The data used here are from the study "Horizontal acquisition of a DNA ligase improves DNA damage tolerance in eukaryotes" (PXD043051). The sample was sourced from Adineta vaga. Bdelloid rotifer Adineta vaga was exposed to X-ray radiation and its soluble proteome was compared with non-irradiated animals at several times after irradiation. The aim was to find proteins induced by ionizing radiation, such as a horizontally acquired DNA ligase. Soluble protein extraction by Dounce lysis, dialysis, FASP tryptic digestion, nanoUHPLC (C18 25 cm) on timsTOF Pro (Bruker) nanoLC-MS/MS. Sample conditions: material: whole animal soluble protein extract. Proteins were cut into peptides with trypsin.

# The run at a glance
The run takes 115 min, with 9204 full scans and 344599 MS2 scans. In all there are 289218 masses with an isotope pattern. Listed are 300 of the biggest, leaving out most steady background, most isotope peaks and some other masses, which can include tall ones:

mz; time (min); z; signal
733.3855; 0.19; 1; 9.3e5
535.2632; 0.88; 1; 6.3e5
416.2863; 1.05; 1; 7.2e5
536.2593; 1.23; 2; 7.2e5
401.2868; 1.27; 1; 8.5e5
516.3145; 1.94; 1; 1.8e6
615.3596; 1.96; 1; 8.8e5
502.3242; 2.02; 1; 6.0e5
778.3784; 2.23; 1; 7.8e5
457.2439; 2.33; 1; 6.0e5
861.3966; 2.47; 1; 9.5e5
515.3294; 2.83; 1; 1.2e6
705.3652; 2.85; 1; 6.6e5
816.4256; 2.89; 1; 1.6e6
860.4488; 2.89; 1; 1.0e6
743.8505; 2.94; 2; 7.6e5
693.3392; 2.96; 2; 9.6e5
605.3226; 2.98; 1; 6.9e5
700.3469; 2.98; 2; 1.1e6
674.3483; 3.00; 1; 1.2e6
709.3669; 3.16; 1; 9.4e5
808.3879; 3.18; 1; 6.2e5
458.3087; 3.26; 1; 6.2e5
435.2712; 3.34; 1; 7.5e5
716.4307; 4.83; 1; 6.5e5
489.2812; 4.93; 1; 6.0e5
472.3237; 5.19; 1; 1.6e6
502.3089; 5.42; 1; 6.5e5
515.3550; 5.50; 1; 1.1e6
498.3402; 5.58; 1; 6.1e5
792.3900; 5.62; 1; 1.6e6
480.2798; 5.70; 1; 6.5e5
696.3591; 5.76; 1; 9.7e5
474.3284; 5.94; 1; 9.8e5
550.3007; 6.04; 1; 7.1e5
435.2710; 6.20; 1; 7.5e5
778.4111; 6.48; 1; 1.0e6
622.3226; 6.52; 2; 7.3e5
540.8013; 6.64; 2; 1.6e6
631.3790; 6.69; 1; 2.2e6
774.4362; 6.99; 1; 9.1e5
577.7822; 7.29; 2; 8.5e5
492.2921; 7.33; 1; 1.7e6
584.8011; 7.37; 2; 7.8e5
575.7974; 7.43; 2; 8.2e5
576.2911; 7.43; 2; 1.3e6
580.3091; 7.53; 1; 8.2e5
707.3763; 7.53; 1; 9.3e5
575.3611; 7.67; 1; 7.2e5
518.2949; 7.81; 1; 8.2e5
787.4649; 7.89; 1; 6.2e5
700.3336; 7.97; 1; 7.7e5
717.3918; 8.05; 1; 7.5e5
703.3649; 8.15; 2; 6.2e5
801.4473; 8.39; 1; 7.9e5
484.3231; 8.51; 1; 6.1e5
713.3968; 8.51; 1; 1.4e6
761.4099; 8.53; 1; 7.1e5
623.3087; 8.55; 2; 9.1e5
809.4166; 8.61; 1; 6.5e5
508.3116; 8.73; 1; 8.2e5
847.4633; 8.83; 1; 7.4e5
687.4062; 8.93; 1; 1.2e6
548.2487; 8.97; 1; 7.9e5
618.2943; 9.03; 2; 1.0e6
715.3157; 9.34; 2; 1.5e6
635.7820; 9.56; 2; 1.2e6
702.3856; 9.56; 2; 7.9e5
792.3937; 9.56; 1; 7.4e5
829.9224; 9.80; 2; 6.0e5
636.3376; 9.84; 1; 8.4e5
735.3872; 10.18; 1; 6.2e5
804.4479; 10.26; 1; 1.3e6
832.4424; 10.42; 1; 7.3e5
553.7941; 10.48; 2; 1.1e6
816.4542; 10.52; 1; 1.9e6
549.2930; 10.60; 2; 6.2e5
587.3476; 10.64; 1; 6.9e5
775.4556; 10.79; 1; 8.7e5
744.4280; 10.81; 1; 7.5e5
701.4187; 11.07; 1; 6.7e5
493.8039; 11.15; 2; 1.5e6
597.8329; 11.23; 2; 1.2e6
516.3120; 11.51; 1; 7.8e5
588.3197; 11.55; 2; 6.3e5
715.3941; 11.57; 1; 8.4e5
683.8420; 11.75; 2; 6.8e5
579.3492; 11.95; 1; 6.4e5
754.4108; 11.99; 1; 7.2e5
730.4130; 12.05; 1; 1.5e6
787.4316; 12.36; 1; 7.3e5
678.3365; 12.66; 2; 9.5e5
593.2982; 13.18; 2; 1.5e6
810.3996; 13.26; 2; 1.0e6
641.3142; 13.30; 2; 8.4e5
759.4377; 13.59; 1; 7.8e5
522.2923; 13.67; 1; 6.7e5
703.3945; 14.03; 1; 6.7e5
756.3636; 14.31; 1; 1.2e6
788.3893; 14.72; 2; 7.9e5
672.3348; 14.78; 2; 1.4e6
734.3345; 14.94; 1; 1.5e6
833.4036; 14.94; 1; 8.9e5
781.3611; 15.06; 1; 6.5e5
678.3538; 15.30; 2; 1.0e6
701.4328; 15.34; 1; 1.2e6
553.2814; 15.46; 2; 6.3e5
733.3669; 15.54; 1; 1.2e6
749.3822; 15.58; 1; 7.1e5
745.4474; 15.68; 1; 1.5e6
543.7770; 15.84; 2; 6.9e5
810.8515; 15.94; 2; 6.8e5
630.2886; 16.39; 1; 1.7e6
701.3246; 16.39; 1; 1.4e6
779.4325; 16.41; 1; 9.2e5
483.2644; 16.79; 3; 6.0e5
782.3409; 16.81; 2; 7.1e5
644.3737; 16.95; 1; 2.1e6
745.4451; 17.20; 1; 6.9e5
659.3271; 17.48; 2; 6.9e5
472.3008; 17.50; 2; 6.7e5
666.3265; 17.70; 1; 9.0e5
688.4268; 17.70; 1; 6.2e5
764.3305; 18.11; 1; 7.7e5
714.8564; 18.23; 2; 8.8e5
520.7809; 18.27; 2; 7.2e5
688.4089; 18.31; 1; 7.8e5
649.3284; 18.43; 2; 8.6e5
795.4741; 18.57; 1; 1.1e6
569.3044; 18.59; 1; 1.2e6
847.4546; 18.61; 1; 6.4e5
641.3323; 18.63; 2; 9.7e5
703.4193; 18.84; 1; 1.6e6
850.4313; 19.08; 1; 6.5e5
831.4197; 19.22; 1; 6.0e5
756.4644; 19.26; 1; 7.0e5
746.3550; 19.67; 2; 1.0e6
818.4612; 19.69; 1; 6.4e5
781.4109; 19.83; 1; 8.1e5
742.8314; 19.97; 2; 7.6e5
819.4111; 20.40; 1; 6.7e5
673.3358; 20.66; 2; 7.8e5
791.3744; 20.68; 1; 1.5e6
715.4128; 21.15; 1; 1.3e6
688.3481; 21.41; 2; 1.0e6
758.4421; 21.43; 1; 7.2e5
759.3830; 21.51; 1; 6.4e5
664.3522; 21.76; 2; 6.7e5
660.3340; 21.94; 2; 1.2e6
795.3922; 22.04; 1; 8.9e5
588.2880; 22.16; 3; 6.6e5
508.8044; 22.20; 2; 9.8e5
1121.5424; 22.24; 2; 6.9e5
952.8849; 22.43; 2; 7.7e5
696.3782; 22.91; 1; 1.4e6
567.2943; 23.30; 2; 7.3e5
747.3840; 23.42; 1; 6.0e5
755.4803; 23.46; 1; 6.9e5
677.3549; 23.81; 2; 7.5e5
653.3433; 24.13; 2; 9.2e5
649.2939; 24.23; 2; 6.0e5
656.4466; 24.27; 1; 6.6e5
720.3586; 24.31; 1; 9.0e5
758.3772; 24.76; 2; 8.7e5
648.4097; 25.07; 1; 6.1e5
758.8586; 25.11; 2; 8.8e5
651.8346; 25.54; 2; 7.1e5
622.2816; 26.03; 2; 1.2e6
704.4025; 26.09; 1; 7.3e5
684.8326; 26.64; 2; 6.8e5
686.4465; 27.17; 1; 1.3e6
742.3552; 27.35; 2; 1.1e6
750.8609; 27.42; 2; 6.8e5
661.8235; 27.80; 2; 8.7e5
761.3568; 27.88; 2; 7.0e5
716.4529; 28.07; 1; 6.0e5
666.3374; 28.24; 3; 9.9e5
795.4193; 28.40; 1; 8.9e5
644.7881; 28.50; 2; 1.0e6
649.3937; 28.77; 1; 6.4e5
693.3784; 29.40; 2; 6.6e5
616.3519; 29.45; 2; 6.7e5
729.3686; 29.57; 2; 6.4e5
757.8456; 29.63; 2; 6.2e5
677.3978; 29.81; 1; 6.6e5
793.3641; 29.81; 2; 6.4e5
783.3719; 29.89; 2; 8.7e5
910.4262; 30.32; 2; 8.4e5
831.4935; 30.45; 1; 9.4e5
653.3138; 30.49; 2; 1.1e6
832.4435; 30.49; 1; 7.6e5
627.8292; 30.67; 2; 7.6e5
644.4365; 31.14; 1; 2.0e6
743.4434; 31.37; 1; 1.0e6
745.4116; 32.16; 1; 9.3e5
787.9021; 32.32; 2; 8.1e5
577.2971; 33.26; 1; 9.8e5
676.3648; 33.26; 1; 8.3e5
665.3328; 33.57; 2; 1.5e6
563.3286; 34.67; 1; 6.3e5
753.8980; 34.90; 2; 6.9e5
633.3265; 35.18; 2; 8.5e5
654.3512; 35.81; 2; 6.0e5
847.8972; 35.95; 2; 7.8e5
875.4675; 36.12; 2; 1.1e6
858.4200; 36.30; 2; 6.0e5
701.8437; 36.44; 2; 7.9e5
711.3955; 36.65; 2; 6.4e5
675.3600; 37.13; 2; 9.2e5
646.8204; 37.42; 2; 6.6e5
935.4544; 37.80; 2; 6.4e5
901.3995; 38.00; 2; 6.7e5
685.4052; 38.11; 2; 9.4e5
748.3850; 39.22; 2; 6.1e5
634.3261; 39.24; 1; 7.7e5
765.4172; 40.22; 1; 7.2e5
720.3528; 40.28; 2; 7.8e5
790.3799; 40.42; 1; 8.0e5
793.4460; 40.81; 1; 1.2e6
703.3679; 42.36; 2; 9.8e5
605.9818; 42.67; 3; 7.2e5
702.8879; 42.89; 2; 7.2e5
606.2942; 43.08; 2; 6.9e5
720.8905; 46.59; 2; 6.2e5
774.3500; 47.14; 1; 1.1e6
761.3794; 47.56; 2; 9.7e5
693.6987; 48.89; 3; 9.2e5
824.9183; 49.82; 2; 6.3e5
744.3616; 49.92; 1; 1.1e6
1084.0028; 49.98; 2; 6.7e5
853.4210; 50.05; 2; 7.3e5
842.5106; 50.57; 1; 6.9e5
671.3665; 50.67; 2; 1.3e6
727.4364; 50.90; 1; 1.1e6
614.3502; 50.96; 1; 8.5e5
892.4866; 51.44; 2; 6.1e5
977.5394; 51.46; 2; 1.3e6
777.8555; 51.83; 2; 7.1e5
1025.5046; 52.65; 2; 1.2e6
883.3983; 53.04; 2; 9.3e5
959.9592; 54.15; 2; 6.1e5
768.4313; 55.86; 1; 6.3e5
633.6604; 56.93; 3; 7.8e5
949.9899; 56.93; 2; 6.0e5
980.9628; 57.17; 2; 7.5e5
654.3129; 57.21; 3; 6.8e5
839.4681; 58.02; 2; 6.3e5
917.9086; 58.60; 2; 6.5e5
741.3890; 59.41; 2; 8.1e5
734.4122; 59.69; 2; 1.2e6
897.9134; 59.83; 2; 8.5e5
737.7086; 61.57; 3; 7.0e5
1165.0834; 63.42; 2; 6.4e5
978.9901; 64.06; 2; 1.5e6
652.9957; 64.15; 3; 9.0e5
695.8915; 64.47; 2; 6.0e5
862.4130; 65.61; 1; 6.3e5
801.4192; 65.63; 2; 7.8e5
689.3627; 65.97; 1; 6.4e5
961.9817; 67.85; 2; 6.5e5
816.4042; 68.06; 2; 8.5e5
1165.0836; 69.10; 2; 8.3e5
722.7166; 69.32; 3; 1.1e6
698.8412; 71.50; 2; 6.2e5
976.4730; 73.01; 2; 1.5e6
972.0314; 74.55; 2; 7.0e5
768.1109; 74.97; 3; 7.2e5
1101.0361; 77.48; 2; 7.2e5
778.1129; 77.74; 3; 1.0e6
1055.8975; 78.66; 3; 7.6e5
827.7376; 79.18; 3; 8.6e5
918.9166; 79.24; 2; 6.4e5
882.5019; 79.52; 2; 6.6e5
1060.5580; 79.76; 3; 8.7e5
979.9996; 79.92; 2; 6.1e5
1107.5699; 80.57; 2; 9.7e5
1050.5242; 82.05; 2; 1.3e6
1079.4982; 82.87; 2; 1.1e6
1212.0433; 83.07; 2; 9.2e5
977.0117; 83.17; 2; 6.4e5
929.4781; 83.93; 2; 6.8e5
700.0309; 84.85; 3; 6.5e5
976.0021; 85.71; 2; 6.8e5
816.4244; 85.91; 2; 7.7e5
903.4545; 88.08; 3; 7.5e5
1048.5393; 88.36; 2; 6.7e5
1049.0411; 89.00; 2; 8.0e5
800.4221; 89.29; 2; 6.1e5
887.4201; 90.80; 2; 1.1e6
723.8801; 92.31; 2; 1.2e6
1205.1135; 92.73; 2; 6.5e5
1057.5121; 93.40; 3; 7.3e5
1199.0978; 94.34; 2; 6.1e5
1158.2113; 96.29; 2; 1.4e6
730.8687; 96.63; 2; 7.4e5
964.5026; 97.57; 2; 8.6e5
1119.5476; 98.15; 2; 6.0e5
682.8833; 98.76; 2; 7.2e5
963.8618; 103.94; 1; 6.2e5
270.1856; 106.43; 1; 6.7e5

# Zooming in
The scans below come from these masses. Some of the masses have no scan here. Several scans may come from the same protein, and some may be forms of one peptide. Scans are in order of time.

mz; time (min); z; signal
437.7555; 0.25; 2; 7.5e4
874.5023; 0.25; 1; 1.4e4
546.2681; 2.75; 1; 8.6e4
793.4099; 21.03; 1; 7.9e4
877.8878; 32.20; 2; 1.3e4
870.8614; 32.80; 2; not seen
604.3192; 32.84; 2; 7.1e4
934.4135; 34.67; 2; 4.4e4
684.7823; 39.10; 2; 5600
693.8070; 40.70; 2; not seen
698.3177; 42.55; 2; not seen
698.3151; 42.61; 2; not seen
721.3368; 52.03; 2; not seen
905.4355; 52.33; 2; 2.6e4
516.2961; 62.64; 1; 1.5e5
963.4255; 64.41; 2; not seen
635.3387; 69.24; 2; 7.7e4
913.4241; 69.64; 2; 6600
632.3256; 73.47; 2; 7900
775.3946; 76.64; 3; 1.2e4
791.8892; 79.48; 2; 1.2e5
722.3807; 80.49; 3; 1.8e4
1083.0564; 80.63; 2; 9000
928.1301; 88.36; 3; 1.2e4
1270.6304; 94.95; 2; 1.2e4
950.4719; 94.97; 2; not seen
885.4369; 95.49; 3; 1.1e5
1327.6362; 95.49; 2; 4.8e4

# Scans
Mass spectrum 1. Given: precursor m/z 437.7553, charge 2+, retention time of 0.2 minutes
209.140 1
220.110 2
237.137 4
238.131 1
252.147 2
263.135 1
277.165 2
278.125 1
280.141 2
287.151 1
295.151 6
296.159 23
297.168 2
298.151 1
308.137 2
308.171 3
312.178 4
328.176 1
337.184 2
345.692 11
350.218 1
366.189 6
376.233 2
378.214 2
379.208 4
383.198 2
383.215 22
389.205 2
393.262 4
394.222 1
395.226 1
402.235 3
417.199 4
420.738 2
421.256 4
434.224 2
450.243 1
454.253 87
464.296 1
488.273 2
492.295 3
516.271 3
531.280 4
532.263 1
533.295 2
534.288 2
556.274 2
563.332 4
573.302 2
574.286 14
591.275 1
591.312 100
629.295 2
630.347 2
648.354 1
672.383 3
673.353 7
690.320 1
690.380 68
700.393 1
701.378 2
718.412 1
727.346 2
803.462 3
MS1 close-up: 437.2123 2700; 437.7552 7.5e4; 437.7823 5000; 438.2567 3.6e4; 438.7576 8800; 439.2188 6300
Annotated peaks: y2 312.178 | y3 383.215 | y4 454.253 | y5 591.312 | y5++ 296.159 | y6 690.380 | y6++ 345.692 | y7 803.462 | y7++ 402.235 | b4 421.256 | b5 492.295 | b6 563.332 | b7 700.393 | y2-NH3 295.151 | y3-NH3 366.189 | y5-NH3 574.286 | y6-NH3 673.353 | y6-NH3++ 337.184 | a4 393.262 | a5 464.296 | internal-VH-CO 209.140 | internal-VH 237.137 | internal-HAA 280.141 | internal-VHA 308.171 | internal-IVH 350.218 | internal-VHAA 379.208 | internal-HAAH 417.199
Putative peptide: AIVHAAHR - very high

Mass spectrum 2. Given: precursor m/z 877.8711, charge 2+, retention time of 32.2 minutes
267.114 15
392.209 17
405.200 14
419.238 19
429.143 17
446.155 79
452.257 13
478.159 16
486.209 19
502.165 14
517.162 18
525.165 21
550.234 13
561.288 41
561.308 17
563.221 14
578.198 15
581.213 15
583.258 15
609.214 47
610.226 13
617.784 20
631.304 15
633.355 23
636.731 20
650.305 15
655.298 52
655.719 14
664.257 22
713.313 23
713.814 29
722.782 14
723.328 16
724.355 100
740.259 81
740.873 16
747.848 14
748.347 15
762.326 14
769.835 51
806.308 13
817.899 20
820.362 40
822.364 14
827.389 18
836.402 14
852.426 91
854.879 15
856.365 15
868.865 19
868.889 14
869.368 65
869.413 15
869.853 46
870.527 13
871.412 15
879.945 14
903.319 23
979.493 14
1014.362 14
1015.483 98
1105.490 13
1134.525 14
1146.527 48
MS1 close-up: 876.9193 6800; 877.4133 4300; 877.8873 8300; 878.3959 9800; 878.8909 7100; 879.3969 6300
Annotated peaks: y3 405.200 | y4 561.308 | y5 724.355 | y6 852.426 | y7 1015.483 | y8 1146.527 | y9++ 655.298 | y11++ 769.835 | y12++ 820.362 | b4 446.155 | b5 609.214 | b6 740.259 | b7 903.319 | b8-NH3 1014.362 | prec-H2O++ 868.865 | prec-NH3++ 869.368
Putative peptide: DTNDYMYQYREEK - very high

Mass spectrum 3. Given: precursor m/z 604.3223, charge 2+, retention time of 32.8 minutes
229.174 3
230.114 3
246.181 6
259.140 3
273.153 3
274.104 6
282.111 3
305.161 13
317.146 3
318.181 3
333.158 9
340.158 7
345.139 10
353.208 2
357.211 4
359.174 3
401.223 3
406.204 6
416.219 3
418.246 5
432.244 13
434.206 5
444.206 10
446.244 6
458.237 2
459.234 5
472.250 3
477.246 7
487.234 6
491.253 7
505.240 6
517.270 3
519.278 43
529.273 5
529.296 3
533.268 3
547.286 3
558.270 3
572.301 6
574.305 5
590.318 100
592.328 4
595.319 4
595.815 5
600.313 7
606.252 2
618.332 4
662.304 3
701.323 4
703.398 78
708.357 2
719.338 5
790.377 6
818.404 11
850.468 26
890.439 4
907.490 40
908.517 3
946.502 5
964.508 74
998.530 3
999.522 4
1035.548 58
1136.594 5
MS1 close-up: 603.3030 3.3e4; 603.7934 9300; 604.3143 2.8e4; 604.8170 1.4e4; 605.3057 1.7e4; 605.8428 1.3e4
Annotated peaks: y2 246.181 | y4 432.244 | y5 519.278 | y6 590.318 | y7 703.398 | y8 850.468 | y9 907.490 | y10 964.508 | y11 1035.548 | y12 1136.594 | b6 505.240 | y3-H2O 357.211 | y6-H2O 572.301 | y10-H2O 946.502 | b5-H2O 340.158 | b6-H2O 487.234 | b7-H2O 600.313 | a6 477.246 | prec-H2O++ 595.319 | internal-TAG 230.114 | internal-SGE 274.104 | internal-GFI 318.181 | internal-AGGF 333.158 | internal-ASGE 345.139
Putative peptide: ATAGGFIASGEVK - very high

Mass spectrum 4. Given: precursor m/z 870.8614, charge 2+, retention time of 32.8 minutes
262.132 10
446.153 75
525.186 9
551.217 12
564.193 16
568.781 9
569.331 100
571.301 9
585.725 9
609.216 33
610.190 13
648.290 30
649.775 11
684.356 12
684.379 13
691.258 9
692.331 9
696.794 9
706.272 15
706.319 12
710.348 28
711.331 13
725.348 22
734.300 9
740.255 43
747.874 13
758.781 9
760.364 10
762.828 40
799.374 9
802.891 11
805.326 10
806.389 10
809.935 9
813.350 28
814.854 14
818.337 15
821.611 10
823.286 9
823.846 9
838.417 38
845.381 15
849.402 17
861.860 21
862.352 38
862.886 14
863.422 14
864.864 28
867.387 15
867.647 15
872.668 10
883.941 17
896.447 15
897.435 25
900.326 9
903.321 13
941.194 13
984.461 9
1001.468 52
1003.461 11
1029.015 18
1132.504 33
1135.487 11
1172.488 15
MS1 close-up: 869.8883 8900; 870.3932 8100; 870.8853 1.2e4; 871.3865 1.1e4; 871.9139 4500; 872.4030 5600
Annotated peaks: y5 710.348 | y6 838.417 | y7 1001.468 | y8 1132.504 | y9++ 648.290 | y11++ 762.828 | y12++ 813.350 | b4 446.153 | b5 609.216 | b6 740.255 | b7 903.321 | y5-H2O 692.331 | y10-H2O++ 696.794 | prec-H2O++ 861.860 | prec-NH3++ 862.352
Putative peptide: DTNDYMYQYREDK - low; DTNDYMYQYRDEK - very low
The evidence is split between these peptides.

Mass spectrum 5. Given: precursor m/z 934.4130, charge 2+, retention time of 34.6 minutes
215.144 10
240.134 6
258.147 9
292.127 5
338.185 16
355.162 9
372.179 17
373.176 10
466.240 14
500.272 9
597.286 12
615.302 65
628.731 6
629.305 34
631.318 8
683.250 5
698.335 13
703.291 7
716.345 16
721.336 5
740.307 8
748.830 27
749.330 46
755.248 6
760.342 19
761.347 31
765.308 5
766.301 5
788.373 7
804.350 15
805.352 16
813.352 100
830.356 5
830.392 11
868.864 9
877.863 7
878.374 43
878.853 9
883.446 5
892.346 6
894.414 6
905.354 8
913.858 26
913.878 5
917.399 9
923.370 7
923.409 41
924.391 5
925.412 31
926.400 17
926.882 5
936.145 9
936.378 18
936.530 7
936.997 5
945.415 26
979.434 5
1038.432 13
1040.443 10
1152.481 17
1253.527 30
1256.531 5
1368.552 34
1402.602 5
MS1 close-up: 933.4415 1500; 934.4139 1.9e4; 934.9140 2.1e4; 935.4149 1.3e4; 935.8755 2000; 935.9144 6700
Annotated peaks: y2 338.185 | y3 466.240 | y4 629.305 | y5 760.342 | y6 923.409 | y7 1038.432 | y8 1152.481 | y9 1253.527 | y10 1368.552 | y11++ 748.830 | y12++ 813.352 | y13++ 877.863 | b3 372.179 | b4 500.272 | b5 615.302 | b6 716.345 | b7 830.392 | b8 945.415 | b11 1402.602 | y11-NH3++ 740.307 | y12-H2O++ 804.350 | y13-H2O++ 868.864 | b5-H2O 597.286 | b6-H2O 698.335 | prec-H2O++ 925.412 | internal-EK-H2O 240.134 | internal-EK 258.147 | internal-YQ 292.127 | y11++ isotope 749.330
Putative peptide: IEEKDTNDYMYQYR - very high

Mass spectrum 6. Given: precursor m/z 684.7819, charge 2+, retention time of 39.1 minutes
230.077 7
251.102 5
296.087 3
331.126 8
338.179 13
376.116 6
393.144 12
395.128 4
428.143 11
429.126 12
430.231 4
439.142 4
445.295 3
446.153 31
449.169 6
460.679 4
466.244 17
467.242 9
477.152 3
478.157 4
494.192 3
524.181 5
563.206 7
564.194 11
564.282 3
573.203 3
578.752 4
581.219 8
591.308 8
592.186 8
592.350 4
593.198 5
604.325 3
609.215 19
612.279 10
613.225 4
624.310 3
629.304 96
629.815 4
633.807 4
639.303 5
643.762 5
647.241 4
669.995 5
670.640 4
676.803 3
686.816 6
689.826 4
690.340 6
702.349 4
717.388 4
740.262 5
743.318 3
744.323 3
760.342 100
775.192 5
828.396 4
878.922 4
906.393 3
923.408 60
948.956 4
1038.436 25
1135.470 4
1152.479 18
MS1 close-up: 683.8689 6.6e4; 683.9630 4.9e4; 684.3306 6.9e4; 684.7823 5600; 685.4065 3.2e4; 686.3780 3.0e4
Against scan 2, this peptide measures about 386.18 Da lighter. Recurring here: scan 2's b4, b5 and b6. Shifted by that mass: that scan's y5 to 338.179 (y2 here), y6 to 466.244 (y3 here), y7 to 629.304 (y4 here), y8 to 760.342 (y5 here).
Annotated peaks: y2 338.179 | y3 466.244 | y4 629.304 | y5 760.342 | y6 923.408 | y7 1038.436 | y8 1152.479 | b3 331.126 | b4 446.153 | b5 609.215 | b6 740.262 | y4-NH3 612.279 | y5-NH3 743.318 | b4-H2O 428.143 | b4-NH3 429.126 | b5-NH3 592.186 | a5 581.219 | internal-ND 230.077 | internal-TNDY 494.192 | internal-NDYM 524.181 | internal-DYMY 573.203
Putative peptide: DTNDYMYQYR - very high

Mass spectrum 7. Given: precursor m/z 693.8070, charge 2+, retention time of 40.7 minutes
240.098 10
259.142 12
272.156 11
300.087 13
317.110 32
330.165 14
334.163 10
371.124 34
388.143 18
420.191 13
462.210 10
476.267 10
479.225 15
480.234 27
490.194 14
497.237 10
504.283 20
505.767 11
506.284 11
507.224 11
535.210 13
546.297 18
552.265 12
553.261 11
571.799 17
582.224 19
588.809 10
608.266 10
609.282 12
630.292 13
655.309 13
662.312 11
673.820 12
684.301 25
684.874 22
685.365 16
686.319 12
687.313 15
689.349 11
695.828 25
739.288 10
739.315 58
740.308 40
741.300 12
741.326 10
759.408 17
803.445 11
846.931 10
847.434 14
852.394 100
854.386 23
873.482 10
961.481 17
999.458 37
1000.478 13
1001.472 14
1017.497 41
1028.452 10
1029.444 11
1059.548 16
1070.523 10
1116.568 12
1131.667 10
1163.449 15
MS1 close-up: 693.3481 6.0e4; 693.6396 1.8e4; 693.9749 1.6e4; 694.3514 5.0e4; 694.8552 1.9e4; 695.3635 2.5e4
Annotated peaks: y4 479.225 | y5 608.266 | y6 739.315 | y7 852.394 | y8 999.458 | b3 317.110 | b4 388.143 | b5 535.210 | b3-NH3 300.087 | b4-NH3 371.124 | b6-H2O 630.292
Putative peptide: SNDAFIMEAC(cam)TK - very high

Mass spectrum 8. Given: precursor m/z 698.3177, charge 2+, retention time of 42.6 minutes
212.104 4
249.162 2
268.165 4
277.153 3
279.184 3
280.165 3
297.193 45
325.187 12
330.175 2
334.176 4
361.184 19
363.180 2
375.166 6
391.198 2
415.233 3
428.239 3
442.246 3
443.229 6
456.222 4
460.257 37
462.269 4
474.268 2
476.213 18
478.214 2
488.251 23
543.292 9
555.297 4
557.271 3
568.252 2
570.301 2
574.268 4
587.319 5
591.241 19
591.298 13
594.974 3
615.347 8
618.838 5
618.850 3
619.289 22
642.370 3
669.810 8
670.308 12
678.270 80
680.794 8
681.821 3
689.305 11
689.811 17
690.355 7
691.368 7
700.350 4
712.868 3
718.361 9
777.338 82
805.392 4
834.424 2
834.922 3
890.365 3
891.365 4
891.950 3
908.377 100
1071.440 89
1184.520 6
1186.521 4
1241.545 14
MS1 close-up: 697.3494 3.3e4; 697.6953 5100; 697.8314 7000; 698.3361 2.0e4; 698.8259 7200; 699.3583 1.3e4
Annotated peaks: y3 361.184 | y4 476.213 | y5 591.241 | y6 678.270 | y7 777.338 | y8 908.377 | y9 1071.440 | y10 1184.520 | y11 1241.545 | y12++ 669.810 | b3 212.104 | b4 325.187 | b5 488.251 | b6 619.289 | b7 718.361 | b8 805.392 | y8-H2O 890.365 | y8-NH3 891.365 | b7-H2O 700.350 | a4 297.193 | a5 460.257 | a6 591.298 | prec-H2O++ 689.305 | prec-NH3++ 689.811 | internal-LY-CO 249.162 | internal-PGL 268.165 | internal-LY 277.153 | internal-GLY 334.176 | y12++ isotope 670.308
Putative peptide: GPGLYMVSDDGER - very high

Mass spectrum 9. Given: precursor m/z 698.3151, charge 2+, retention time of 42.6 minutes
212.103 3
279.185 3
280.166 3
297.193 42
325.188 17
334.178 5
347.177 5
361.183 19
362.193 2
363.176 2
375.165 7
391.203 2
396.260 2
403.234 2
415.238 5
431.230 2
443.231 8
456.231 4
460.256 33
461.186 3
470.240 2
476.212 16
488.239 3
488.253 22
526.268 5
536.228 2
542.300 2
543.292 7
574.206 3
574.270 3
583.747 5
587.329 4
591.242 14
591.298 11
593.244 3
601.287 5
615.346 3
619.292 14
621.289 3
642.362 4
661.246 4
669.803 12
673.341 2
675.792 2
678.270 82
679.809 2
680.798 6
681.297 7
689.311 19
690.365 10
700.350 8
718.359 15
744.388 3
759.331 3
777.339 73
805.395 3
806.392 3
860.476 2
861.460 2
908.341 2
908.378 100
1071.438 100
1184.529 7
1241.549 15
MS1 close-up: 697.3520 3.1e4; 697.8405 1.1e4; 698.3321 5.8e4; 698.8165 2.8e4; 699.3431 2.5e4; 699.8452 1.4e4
The same precursor as scan 8 and at about the same time. The peaks in common include scan 8's y5, y6, y7, y8, y9, y10, y11 and y12++.
Annotated peaks: y3 361.183 | y4 476.212 | y5 591.242 | y6 678.270 | y7 777.339 | y8 908.378 | y9 1071.438 | y9++ 536.228 | y10 1184.529 | y11 1241.549 | y12++ 669.803 | b3 212.103 | b4 325.188 | b5 488.253 | b6 619.292 | b7 718.359 | b8 805.395 | y5-NH3 574.206 | y6-NH3 661.246 | y7-H2O 759.331 | b5-H2O 470.240 | b6-H2O 601.287 | b7-H2O 700.350 | a4 297.193 | a5 460.256 | a6 591.298 | a7 690.365 | prec-H2O++ 689.311 | internal-GLY 334.178 | internal-PGLY 431.230
Putative peptide: GPGLYMVSDDGER - very high

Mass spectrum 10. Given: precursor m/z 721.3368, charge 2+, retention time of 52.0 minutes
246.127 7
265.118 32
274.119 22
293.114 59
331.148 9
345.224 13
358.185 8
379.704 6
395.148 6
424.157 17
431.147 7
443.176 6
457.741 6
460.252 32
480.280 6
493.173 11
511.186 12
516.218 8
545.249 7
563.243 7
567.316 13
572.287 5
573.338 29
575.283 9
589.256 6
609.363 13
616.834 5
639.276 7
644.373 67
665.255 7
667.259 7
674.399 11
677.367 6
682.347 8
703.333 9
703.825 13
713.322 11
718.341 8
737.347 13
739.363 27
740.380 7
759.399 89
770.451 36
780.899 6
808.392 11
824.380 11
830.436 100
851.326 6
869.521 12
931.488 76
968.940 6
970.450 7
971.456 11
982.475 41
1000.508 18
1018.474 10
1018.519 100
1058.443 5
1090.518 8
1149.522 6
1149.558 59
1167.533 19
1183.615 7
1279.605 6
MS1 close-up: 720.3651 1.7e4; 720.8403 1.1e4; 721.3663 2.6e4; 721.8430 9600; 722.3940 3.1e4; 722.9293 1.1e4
Annotated peaks: y3 345.224 | y4 460.252 | y5 573.338 | y6 644.373 | y7 759.399 | y8 830.436 | y9 931.488 | y10 1018.519 | y11 1149.558 | y11++ 575.283 | b2 293.114 | b3 424.157 | b4 511.186 | y10-H2O 1000.508 | b4-H2O 493.173 | b6-H2O 665.255 | b8-H2O 851.326 | a2 265.118
Putative peptide: YEMSTADAIDLGR - very high

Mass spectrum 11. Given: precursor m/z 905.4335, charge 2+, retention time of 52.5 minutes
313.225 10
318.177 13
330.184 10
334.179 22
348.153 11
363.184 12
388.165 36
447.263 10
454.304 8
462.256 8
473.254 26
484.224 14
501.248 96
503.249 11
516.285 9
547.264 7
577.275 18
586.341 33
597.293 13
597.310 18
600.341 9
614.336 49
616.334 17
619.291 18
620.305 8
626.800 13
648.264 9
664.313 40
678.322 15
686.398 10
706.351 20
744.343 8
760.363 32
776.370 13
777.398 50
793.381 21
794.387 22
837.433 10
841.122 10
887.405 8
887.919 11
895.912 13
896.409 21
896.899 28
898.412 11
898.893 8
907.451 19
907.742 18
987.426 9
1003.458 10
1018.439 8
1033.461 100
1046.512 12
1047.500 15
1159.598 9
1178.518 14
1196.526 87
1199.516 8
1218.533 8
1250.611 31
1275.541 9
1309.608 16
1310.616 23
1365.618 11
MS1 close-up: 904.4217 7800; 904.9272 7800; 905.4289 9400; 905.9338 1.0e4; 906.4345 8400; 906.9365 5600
Annotated peaks: y3 318.177 | y5 577.275 | y6 678.322 | y9 1033.461 | y10 1196.526 | y11 1309.608 | b3 388.165 | b4 501.248 | b5 614.336 | b6 777.398 | y10-H2O 1178.518 | b4-NH3 484.224 | b5-NH3 597.310 | b6-NH3 760.363 | a4 473.254 | a5 586.341 | internal-IYPE 503.249 | y11 isotope 1310.616
Putative peptide: LC(cam)NLIYPEETMQGNK - very high

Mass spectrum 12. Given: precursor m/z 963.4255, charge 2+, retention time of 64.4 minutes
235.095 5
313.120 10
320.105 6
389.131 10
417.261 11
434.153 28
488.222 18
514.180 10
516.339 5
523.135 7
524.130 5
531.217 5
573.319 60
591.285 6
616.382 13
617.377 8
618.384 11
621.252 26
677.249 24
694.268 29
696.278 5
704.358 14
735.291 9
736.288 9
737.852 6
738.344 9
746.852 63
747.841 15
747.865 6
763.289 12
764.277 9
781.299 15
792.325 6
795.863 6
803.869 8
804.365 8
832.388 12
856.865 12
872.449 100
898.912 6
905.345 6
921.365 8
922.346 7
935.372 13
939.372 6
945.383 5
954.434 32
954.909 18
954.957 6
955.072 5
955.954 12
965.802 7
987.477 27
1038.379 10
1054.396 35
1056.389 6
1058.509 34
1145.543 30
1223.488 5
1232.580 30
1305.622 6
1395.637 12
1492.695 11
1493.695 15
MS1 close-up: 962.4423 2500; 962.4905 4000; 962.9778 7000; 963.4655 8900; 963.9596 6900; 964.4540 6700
Annotated peaks: y5 573.319 | y6 704.358 | y8 872.449 | y9 987.477 | y10 1058.509 | y11 1145.543 | y12 1232.580 | y13 1395.637 | y14 1492.695 | y14++ 746.852 | y15++ 803.869 | y16++ 832.388 | b3 320.105 | b4 434.153 | b6 694.268 | b7 781.299 | b9 939.372 | b10 1054.396 | y14-H2O++ 737.852 | y14-NH3++ 738.344 | b5-NH3 514.180 | b6-NH3 677.249 | b7-H2O 763.289 | b7-NH3 764.277 | b9-H2O 921.365 | b9-NH3 922.346 | a2 235.095 | prec-NH3++ 954.909 | internal-PYSSAD 621.252 | y15++ isotope 804.365 | y14 isotope 1493.695
Putative peptide: MMGNPYSSADPAMGPLMR - very high

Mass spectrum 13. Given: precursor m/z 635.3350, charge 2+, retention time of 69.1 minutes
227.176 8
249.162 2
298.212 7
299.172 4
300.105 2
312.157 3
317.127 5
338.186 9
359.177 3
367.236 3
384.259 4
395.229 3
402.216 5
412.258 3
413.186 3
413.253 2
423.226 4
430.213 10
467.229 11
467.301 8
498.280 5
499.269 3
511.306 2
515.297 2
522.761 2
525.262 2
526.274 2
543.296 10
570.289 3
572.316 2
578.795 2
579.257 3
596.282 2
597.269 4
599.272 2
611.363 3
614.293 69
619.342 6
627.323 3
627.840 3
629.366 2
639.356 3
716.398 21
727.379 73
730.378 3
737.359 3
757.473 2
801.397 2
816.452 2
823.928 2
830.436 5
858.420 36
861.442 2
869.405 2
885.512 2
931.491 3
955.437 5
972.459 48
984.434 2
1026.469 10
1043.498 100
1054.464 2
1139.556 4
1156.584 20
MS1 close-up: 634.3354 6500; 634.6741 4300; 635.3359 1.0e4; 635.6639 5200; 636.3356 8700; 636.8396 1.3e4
Annotated peaks: y2 338.186 | y3 467.229 | y4 614.293 | y5 727.379 | y6 858.420 | y7 972.459 | y8 1043.498 | y9 1156.584 | y9++ 578.795 | b2 227.176 | b3 298.212 | b4 412.258 | b5 543.296 | y4-H2O 596.282 | y4-NH3 597.269 | y7-NH3 955.437 | y8-NH3 1026.469 | y9-NH3 1139.556 | y9-NH3++ 570.289 | b4-NH3 395.229 | b5-NH3 526.274 | b6-NH3 639.356 | a4 384.259 | internal-LAN 299.172 | internal-ANM 317.127 | internal-NMI 359.177 | internal-LANM 430.213
Putative peptide: ILANMIFEYR - very high

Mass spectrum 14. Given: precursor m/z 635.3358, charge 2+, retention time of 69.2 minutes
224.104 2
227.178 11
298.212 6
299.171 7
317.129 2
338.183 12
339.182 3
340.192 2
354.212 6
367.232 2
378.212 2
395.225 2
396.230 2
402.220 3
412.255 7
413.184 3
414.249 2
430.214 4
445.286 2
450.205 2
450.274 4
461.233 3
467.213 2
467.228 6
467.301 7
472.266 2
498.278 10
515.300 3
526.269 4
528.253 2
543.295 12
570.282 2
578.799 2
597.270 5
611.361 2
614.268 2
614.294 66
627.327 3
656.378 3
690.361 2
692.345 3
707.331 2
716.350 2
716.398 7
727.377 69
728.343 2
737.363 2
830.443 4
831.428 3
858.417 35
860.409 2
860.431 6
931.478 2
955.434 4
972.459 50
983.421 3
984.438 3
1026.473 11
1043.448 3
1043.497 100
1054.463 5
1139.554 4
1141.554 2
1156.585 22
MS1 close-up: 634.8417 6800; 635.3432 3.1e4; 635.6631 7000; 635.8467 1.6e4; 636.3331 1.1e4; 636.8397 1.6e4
The same precursor as scan 13 and at about the same time. The peaks in common include that scan's y3, y4, y5, y6, y7, y8, y9 and y9++.
Annotated peaks: y2 338.183 | y3 467.228 | y4 614.294 | y5 727.377 | y6 858.417 | y7 972.459 | y8 1043.497 | y9 1156.585 | y9++ 578.799 | b2 227.178 | b3 298.212 | b4 412.255 | b5 543.295 | b6 656.378 | y4-NH3 597.270 | y7-NH3 955.434 | y8-NH3 1026.473 | y9-NH3 1139.554 | y9-NH3++ 570.282 | b4-NH3 395.225 | b5-NH3 526.269 | a5 515.300 | internal-LAN 299.171 | internal-ANM 317.129 | internal-LANM 430.214
Putative peptide: ILANMIFEYR - very high

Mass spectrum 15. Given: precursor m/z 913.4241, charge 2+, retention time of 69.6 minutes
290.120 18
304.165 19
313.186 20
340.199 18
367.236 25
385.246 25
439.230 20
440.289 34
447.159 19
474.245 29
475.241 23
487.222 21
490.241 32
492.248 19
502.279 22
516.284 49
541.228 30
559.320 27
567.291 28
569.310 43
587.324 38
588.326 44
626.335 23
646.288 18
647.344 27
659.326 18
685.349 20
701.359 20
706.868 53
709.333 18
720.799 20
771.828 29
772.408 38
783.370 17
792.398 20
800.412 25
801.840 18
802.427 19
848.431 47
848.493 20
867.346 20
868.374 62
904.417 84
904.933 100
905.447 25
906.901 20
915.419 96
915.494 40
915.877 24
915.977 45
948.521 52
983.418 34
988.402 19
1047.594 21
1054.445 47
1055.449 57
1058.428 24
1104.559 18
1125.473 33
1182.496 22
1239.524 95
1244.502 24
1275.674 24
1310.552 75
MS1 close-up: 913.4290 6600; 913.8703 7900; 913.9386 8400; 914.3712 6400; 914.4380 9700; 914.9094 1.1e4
Annotated peaks: y2 304.165 | y3 490.241 | y6 868.374 | y7 983.418 | y8 1054.445 | y9 1125.473 | y10 1182.496 | y11 1239.524 | y12 1310.552 | y14++ 771.828 | b4 385.246 | b5 516.284 | b6 587.324 | b8 701.359 | b9 772.408 | b4-H2O 367.236 | b6-H2O 569.310 | b7-H2O 626.335 | prec-H2O++ 904.417 | y8 isotope 1055.449
Putative peptide: LLGTMAGGAADC(cam)AFWER - very high

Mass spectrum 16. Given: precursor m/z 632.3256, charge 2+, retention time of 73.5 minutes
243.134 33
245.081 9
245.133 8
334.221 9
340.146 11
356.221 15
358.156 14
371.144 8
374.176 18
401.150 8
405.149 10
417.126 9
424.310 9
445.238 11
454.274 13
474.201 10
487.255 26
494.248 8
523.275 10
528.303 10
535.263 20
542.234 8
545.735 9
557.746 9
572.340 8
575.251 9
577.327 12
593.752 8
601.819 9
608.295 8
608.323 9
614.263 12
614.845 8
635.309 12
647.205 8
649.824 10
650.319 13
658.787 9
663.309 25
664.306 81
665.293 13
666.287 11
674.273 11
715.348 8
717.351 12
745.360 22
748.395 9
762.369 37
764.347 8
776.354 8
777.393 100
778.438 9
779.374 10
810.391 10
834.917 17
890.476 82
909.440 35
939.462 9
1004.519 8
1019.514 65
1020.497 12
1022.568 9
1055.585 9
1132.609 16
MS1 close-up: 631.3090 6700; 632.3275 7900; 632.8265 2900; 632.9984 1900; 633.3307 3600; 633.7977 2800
Annotated peaks: y4 535.263 | y5 664.306 | y6 777.393 | y7 890.476 | y8 1019.514 | y9 1132.609 | b2 245.133 | b3 374.176 | b4 487.255 | internal-LEL 356.221
Putative peptide: MLELLEQMTR - high

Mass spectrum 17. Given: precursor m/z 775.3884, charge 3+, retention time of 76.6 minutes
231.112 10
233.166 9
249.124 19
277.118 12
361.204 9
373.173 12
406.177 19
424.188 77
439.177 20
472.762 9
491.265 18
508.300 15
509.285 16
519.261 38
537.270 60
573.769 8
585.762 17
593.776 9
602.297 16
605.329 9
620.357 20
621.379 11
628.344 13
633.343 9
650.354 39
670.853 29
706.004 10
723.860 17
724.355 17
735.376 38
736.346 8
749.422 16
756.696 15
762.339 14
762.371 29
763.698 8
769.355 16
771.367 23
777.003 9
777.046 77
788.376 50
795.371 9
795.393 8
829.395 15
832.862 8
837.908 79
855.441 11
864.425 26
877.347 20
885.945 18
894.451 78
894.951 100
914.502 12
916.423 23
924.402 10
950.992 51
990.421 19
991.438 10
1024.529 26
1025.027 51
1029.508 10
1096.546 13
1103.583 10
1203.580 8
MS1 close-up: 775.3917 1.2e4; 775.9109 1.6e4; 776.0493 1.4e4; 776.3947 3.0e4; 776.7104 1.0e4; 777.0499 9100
Annotated peaks: none
Putative peptide: no peptide assigned

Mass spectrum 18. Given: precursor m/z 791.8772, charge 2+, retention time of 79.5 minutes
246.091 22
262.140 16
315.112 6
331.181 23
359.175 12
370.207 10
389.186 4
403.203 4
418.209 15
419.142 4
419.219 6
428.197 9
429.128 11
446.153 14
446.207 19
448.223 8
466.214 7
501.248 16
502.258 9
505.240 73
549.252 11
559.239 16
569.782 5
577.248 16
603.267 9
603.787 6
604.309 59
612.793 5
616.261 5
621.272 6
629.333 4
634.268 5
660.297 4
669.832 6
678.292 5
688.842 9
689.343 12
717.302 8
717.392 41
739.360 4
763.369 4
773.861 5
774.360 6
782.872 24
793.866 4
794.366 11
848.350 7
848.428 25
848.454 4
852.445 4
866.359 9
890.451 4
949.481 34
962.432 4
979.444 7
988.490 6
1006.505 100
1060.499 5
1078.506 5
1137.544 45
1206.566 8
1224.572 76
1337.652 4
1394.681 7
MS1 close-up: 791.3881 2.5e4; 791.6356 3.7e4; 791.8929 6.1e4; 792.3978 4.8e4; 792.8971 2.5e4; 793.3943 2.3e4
Annotated peaks: y2 262.140 | y3 448.223 | y4 505.240 | y5 604.309 | y6 717.392 | y7 848.428 | y8 949.481 | y9 1006.505 | y10 1137.544 | y11 1224.572 | y11++ 612.793 | y12 1337.652 | y13 1394.681 | y14++ 763.369 | b3 246.091 | b4 359.175 | b5 446.207 | b6 577.248 | b7 634.268 | b9 866.359 | b10 979.444 | b11 1078.506 | y9-H2O 988.490 | y11-H2O 1206.566 | y11-H2O++ 603.787 | y13-H2O++ 688.842 | b5-H2O 428.197 | b6-H2O 559.239 | b7-H2O 616.261 | b8-H2O 717.302 | b9-H2O 848.350 | b11-H2O 1060.499 | a4 331.181 | a6 549.252 | prec-H2O++ 782.872 | internal-MGLS 389.186 | internal-GTMI 403.203 | y13-H2O++ isotope 689.343
Putative peptide: GMGLSMGTMIVGWDK - very high

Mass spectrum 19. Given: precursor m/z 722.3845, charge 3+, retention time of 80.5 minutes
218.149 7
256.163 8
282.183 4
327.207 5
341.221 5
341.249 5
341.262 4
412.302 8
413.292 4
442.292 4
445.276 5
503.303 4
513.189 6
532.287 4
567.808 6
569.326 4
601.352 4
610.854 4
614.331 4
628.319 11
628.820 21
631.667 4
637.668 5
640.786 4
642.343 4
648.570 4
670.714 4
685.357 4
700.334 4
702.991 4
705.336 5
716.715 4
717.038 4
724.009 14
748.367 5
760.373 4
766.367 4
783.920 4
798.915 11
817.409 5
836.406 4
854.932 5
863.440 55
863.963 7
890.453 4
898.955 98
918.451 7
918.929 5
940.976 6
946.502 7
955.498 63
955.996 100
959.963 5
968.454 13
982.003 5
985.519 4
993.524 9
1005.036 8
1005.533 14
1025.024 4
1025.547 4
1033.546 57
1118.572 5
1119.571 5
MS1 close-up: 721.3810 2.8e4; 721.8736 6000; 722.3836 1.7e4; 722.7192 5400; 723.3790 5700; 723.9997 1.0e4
Annotated peaks: y2 218.149 | y4 445.276 | y7 817.409 | y8 918.451 | y10 1118.572 | y11++ 628.319 | y14++ 798.915 | y15++ 863.440 | y16++ 898.955 | y17++ 955.498 | y18++ 1005.036 | y19++ 1033.546 | b3 256.163 | b6 569.326 | b11++ 567.808 | y15-NH3++ 854.932 | y16-NH3++ 890.453 | y17-H2O++ 946.502 | y19-NH3++ 1025.024 | prec-NH3+++ 716.715 | internal-GVLA 341.221 | y17++ isotope 955.996 | y18++ isotope 1005.533 | y10 isotope 1119.571
Putative peptide: VGVLAEDLLHSLTENEQVAK - very high

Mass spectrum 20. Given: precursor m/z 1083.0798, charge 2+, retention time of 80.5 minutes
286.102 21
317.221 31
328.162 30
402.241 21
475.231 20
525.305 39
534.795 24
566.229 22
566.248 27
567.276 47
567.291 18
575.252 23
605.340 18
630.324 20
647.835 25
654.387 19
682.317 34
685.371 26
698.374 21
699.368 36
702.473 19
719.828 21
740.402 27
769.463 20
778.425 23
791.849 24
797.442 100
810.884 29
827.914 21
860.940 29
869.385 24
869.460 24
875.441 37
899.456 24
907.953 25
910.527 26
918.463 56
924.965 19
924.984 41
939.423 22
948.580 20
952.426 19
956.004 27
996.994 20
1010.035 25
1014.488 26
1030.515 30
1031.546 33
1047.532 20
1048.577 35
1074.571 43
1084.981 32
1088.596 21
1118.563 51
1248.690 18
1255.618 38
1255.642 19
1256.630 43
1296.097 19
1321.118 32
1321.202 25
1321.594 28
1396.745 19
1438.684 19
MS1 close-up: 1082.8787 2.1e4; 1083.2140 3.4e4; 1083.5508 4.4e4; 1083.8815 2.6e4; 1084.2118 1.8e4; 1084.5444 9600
Annotated peaks: y3 317.221 | y8 918.463 | y9 1031.546 | y10 1118.563 | y11 1255.618 | b8 797.442 | b9 910.527 | b16++ 860.940 | b17++ 924.965 | b19++ 1010.035 | prec-NH3++ 1074.571 | y11 isotope 1256.630
Putative peptide: VGVLAEDLLHSLTENEQVAK - high

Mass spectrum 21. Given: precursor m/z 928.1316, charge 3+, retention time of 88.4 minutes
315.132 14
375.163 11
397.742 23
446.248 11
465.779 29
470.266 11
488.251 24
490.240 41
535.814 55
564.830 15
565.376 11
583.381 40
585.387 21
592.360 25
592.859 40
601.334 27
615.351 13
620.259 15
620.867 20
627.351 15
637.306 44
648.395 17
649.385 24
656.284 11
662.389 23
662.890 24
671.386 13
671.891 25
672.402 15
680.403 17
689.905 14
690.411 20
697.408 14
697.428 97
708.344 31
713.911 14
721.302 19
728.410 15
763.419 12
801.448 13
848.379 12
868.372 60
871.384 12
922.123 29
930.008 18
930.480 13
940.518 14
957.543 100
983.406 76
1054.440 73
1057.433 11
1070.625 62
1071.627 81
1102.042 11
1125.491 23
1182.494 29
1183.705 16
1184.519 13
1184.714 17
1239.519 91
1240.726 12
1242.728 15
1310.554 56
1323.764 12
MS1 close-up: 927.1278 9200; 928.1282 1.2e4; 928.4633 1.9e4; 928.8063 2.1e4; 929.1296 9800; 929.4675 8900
Relative to scan 15, this peptide measures about 956.54 Da heavier. Recurring here: that scan's y3, y6, y7, y8, y9, y10, y11 and y12.
Annotated peaks: y3 490.240 | y4 637.306 | y5 708.344 | y6 868.372 | y7 983.406 | y8 1054.440 | y9 1125.491 | y10 1182.494 | y11 1239.519 | y11++ 620.259 | y12 1310.554 | y13++ 721.302 | b5 583.381 | b6 697.428 | b7++ 397.742 | b8 957.543 | b9 1070.625 | b9++ 535.814 | b10 1183.705 | b10++ 592.360 | b11 1240.726 | b11++ 620.867 | b12++ 671.386 | b5-H2O 565.376 | b6-NH3 680.403 | b8-NH3 940.518 | b8-H2O++ 470.266 | b12-H2O 1323.764 | b12-H2O++ 662.389 | b13-NH3++ 728.410 | b14-H2O++ 763.419 | prec-H2O+++ 922.123 | internal-NPY 375.163 | internal-INPY 488.251 | b12-H2O++ isotope 662.890 | b9 isotope 1071.627 | b10 isotope 1184.714
Putative peptide: KVIEINPYLLGTMAGGAADC(cam)AFWER - very high

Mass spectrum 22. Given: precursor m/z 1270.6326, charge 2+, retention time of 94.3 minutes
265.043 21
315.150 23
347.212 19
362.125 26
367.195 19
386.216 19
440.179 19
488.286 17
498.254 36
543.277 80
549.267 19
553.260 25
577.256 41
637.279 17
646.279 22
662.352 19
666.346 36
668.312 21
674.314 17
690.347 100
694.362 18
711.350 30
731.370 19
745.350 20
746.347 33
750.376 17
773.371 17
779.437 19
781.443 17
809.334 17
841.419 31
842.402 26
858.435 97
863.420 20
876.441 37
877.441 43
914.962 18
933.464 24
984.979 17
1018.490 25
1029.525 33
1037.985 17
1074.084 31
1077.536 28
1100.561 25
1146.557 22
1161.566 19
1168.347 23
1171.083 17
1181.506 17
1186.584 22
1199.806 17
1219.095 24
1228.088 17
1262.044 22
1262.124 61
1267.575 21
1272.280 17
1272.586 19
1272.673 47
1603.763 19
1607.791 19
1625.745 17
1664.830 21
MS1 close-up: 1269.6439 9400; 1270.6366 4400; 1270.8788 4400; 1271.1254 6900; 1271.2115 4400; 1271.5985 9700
Annotated peaks: y3 367.195 | y5 553.260 | y6 666.346 | y7 779.437 | y9 1029.525 | y10 1100.561 | y15 1607.791 | y16 1664.830 | b5 543.277 | b6 690.347 | b8 876.441 | b9 933.464 | b11 1077.536 | y22-H2O++ 1161.566 | b8-H2O 858.435 | b12-H2O 1146.557 | a6 662.352 | prec-NH3++ 1262.124
Putative peptide: ISDNLFSVGSGSIYAYSILDAGYK - low; ISDNIFSVGSGSIYAYSILDAGYK - low
The I/L forms fit the peaks equally well.

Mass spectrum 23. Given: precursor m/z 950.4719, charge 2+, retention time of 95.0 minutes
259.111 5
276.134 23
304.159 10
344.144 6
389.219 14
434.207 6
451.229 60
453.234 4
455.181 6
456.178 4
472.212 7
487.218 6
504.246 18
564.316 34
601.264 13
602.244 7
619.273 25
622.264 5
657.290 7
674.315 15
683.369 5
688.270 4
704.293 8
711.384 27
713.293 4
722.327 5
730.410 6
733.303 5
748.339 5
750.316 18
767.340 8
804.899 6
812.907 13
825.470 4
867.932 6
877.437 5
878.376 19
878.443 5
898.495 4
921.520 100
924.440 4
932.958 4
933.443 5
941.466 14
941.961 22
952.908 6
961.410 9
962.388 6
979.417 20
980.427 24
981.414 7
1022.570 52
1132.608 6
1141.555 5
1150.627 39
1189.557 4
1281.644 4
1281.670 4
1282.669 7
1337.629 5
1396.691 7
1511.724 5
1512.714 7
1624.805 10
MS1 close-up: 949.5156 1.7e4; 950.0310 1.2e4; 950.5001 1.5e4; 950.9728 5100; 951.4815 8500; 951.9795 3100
Annotated peaks: y2 304.159 | y3 451.229 | y4 564.316 | y5 711.384 | y7 921.520 | y8 1022.570 | y9 1150.627 | y10 1281.670 | y11 1396.691 | y12 1511.724 | y13 1624.805 | y13++ 812.907 | b2 276.134 | b3 389.219 | b4 504.246 | b5 619.273 | b6 750.316 | b7 878.376 | b8 979.417 | b10 1189.557 | y3-NH3 434.207 | y9-H2O 1132.608 | y14-H2O++ 867.932 | b2-NH3 259.111 | b4-NH3 487.218 | b5-H2O 601.264 | b5-NH3 602.244 | b8-H2O 961.410 | b8-NH3 962.388 | prec-H2O++ 941.466 | prec-NH3++ 941.961 | internal-LDD 344.144 | b8 isotope 980.427
Putative peptide: FQLDDMQTPLFIFER - very high

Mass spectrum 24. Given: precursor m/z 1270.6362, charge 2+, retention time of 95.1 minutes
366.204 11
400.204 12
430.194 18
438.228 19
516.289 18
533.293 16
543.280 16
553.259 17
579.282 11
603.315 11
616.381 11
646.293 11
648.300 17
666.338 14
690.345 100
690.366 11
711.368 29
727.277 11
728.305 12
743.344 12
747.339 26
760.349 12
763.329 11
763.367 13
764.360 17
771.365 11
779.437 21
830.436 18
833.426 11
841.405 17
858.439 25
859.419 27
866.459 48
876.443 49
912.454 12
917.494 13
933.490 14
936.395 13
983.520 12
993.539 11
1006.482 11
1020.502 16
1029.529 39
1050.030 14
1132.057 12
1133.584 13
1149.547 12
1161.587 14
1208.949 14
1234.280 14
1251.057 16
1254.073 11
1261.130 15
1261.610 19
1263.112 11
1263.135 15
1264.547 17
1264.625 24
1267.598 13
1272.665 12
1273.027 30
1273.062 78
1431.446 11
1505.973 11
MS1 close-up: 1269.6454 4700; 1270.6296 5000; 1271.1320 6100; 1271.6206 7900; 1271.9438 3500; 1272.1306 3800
Annotated peaks: y4 438.228 | y5 553.259 | y6 666.338 | y7 779.437 | y8 866.459 | y9 1029.529 | b4 430.194 | b5 543.280 | b6 690.345 | b8 876.443 | b10 1020.502 | y22-H2O++ 1161.587 | b7-NH3 760.349 | b8-H2O 858.439 | b8-NH3 859.419 | prec-H2O++ 1261.610
Putative peptide: ISDNLFSVGSGSIYAYSILDAGYK - low; ISDNIFSVGSGSIYAYSILDAGYK - low
The I/L forms fit the peaks equally well.

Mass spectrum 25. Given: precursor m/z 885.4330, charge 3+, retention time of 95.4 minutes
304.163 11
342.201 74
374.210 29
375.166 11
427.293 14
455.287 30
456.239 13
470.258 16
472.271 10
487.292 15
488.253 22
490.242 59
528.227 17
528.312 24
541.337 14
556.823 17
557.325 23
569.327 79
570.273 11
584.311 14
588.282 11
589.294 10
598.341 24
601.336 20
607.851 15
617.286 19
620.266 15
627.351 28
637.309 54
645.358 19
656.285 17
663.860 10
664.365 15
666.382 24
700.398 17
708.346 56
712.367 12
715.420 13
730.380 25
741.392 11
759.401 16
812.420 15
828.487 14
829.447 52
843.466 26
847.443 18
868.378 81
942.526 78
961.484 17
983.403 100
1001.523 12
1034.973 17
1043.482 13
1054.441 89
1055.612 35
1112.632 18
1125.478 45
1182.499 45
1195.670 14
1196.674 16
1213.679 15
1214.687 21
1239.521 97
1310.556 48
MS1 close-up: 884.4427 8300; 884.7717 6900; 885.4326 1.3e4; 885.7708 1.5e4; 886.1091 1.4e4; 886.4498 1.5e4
Against scan 21, the neutral mass is about 128.10 Da lighter. The peaks in common include scan 21's y6, y7, y8, y9, y10, y11, y11++ and y12. Moved by the same mass: that scan's b5 to 455.287 (b4 here), b6 to 569.327 (b5 here), b8 to 829.447 (b7 here), b9 to 942.526 (b8 here), b10 to 1055.612 (b9 here).
Annotated peaks: y2 304.163 | y3 490.242 | y4 637.309 | y5 708.346 | y6 868.378 | y7 983.403 | y8 1054.441 | y9 1125.478 | y10 1182.499 | y11 1239.521 | y11++ 620.266 | y12 1310.556 | y19++ 1043.482 | b3 342.201 | b4 455.287 | b5 569.327 | b6 666.382 | b7 829.447 | b8 942.526 | b9 1055.612 | b10 1112.632 | b11 1213.679 | y19-NH3++ 1034.973 | b7-NH3 812.420 | b11-H2O 1195.670 | a4 427.293 | a5 541.337 | internal-PYL 374.210 | internal-NPY 375.166 | internal-IEIN 470.258 | internal-PYLL 487.292 | internal-INPY 488.253 | internal-PYLLGT 645.358 | b11-H2O isotope 1196.674 | b11 isotope 1214.687
Putative peptide: VIEINPYLLGTMAGGAADC(cam)AFWER - very high

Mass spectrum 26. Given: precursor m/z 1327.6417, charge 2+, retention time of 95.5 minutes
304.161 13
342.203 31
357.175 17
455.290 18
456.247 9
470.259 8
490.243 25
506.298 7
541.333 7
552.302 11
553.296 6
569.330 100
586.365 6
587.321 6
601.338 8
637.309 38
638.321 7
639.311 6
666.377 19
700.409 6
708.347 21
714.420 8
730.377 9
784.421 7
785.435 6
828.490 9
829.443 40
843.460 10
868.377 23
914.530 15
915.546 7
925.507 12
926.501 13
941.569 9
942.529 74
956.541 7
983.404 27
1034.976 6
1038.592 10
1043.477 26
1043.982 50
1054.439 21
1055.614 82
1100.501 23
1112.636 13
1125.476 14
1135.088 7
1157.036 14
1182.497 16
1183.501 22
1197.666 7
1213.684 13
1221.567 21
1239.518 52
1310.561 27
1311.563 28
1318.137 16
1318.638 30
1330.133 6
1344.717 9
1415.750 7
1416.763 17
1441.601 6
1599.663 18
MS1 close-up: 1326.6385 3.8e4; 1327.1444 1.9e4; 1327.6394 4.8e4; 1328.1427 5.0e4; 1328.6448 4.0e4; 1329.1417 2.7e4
Same neutral mass as scan 25, in a different charge state and at about the same time. The peaks in common include scan 25's y6, y7, y8, y9, y10, y11, y12 and y19++.
Annotated peaks: y2 304.161 | y3 490.243 | y4 637.309 | y5 708.347 | y6 868.377 | y7 983.404 | y8 1054.439 | y9 1125.476 | y10 1182.497 | y11 1239.518 | y12 1310.561 | y13 1441.601 | y15 1599.663 | y19++ 1043.477 | y20++ 1100.501 | y21++ 1157.036 | y22++ 1221.567 | b3 342.203 | b4 455.290 | b5 569.330 | b6 666.377 | b7 829.443 | b8 942.529 | b9 1055.614 | b10 1112.636 | b11 1213.684 | b12 1344.717 | b13 1415.750 | y19-NH3++ 1034.976 | b5-NH3 552.302 | b8-NH3 925.507 | b9-NH3 1038.592 | a5 541.333 | a8 914.530 | prec-H2O++ 1318.638 | internal-EIN 357.175 | internal-IEIN 470.259 | y19++ isotope 1043.982 | y10 isotope 1183.501 | y12 isotope 1311.563
Putative peptide: VIEINPYLLGTMAGGAADC(cam)AFWER - very high

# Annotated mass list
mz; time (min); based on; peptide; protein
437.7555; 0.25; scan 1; AIVHAAHR; Proteasome subunit beta (A0A814J1N0)
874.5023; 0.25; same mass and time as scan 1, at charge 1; AIVHAAHR; Proteasome subunit beta (A0A814J1N0)
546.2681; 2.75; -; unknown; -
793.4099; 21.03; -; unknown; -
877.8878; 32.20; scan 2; DTNDYMYQYREEK; a variant or close relative of Proteasome subunit beta (A0A814J1N0)
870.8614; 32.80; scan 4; DTNDYMYQYREDK (uncertain); -
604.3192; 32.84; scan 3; ATAGGFIASGEVK; Proteasome subunit beta (A0A814J1N0)
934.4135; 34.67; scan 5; IEEKDTNDYMYQYR; Proteasome subunit beta (A0A814J1N0)
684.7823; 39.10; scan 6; DTNDYMYQYR; Proteasome subunit beta (A0A814J1N0)
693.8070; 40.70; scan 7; SNDAFIMEAC(cam)TK; UBR-type domain-containing protein (A0A814L2P8)
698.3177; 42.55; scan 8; GPGLYMVSDDGER; Proteasome subunit beta (A0A814J1N0)
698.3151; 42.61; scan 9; GPGLYMVSDDGER; Proteasome subunit beta (A0A814J1N0)
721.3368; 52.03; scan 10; YEMSTADAIDLGR; Proteasome subunit beta (A0A814J1N0)
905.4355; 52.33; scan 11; LC(cam)NLIYPEETMQGNK; UBR-type domain-containing protein (A0A814L2P8)
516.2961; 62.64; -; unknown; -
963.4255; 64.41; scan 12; MMGNPYSSADPAMGPLMR; UBR-type domain-containing protein (A0A814L2P8)
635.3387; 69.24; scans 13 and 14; ILANMIFEYR; Proteasome subunit beta (A0A814J1N0)
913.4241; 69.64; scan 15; LLGTMAGGAADC(cam)AFWER; Proteasome subunit beta (A0A814J1N0)
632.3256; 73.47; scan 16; MLELLEQMTR; UBR-type domain-containing protein (A0A814L2P8)
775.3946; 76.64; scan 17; unknown; -
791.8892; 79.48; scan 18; GMGLSMGTMIVGWDK; Proteasome subunit beta (A0A814J1N0)
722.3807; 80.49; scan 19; VGVLAEDLLHSLTENEQVAK; UBR-type domain-containing protein (A0A814L2P8)
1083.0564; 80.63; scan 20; VGVLAEDLLHSLTENEQVAK; UBR-type domain-containing protein (A0A814L2P8)
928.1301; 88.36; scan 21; KVIEINPYLLGTMAGGAADC(cam)AFWER; Proteasome subunit beta (A0A814J1N0)
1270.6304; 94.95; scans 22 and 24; ISDNLFSVGSGSIYAYSILDAGYK (I or L uncertain); Proteasome subunit beta (A0A814J1N0)
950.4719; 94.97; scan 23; FQLDDMQTPLFIFER; UBR-type domain-containing protein (A0A814L2P8) (or a close relative)
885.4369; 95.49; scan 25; VIEINPYLLGTMAGGAADC(cam)AFWER; Proteasome subunit beta (A0A814J1N0)
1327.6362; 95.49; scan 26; VIEINPYLLGTMAGGAADC(cam)AFWER; Proteasome subunit beta (A0A814J1N0)

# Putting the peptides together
- Scans 1, 2, 3, 5, 6, 8, 9, 10, 13, 14, 15, 18, 21, 22, 24, 25 and 26: 13 peptides of Proteasome subunit beta (EDS130_LOCUS16358, A0A814J1N0, Adineta ricciae) or of its close relatives.
- Scans 7, 11, 12, 16, 19, 20 and 23: 6 peptides of UBR-type domain-containing protein (EDS130_LOCUS17838, A0A814L2P8, Adineta ricciae). These scans cover residues 3986-3995, 4015-4044, 4064-4081, 4497-4516 and 4875-4886 of its 4926 residues. 1 of the peptides could also come from a close relative.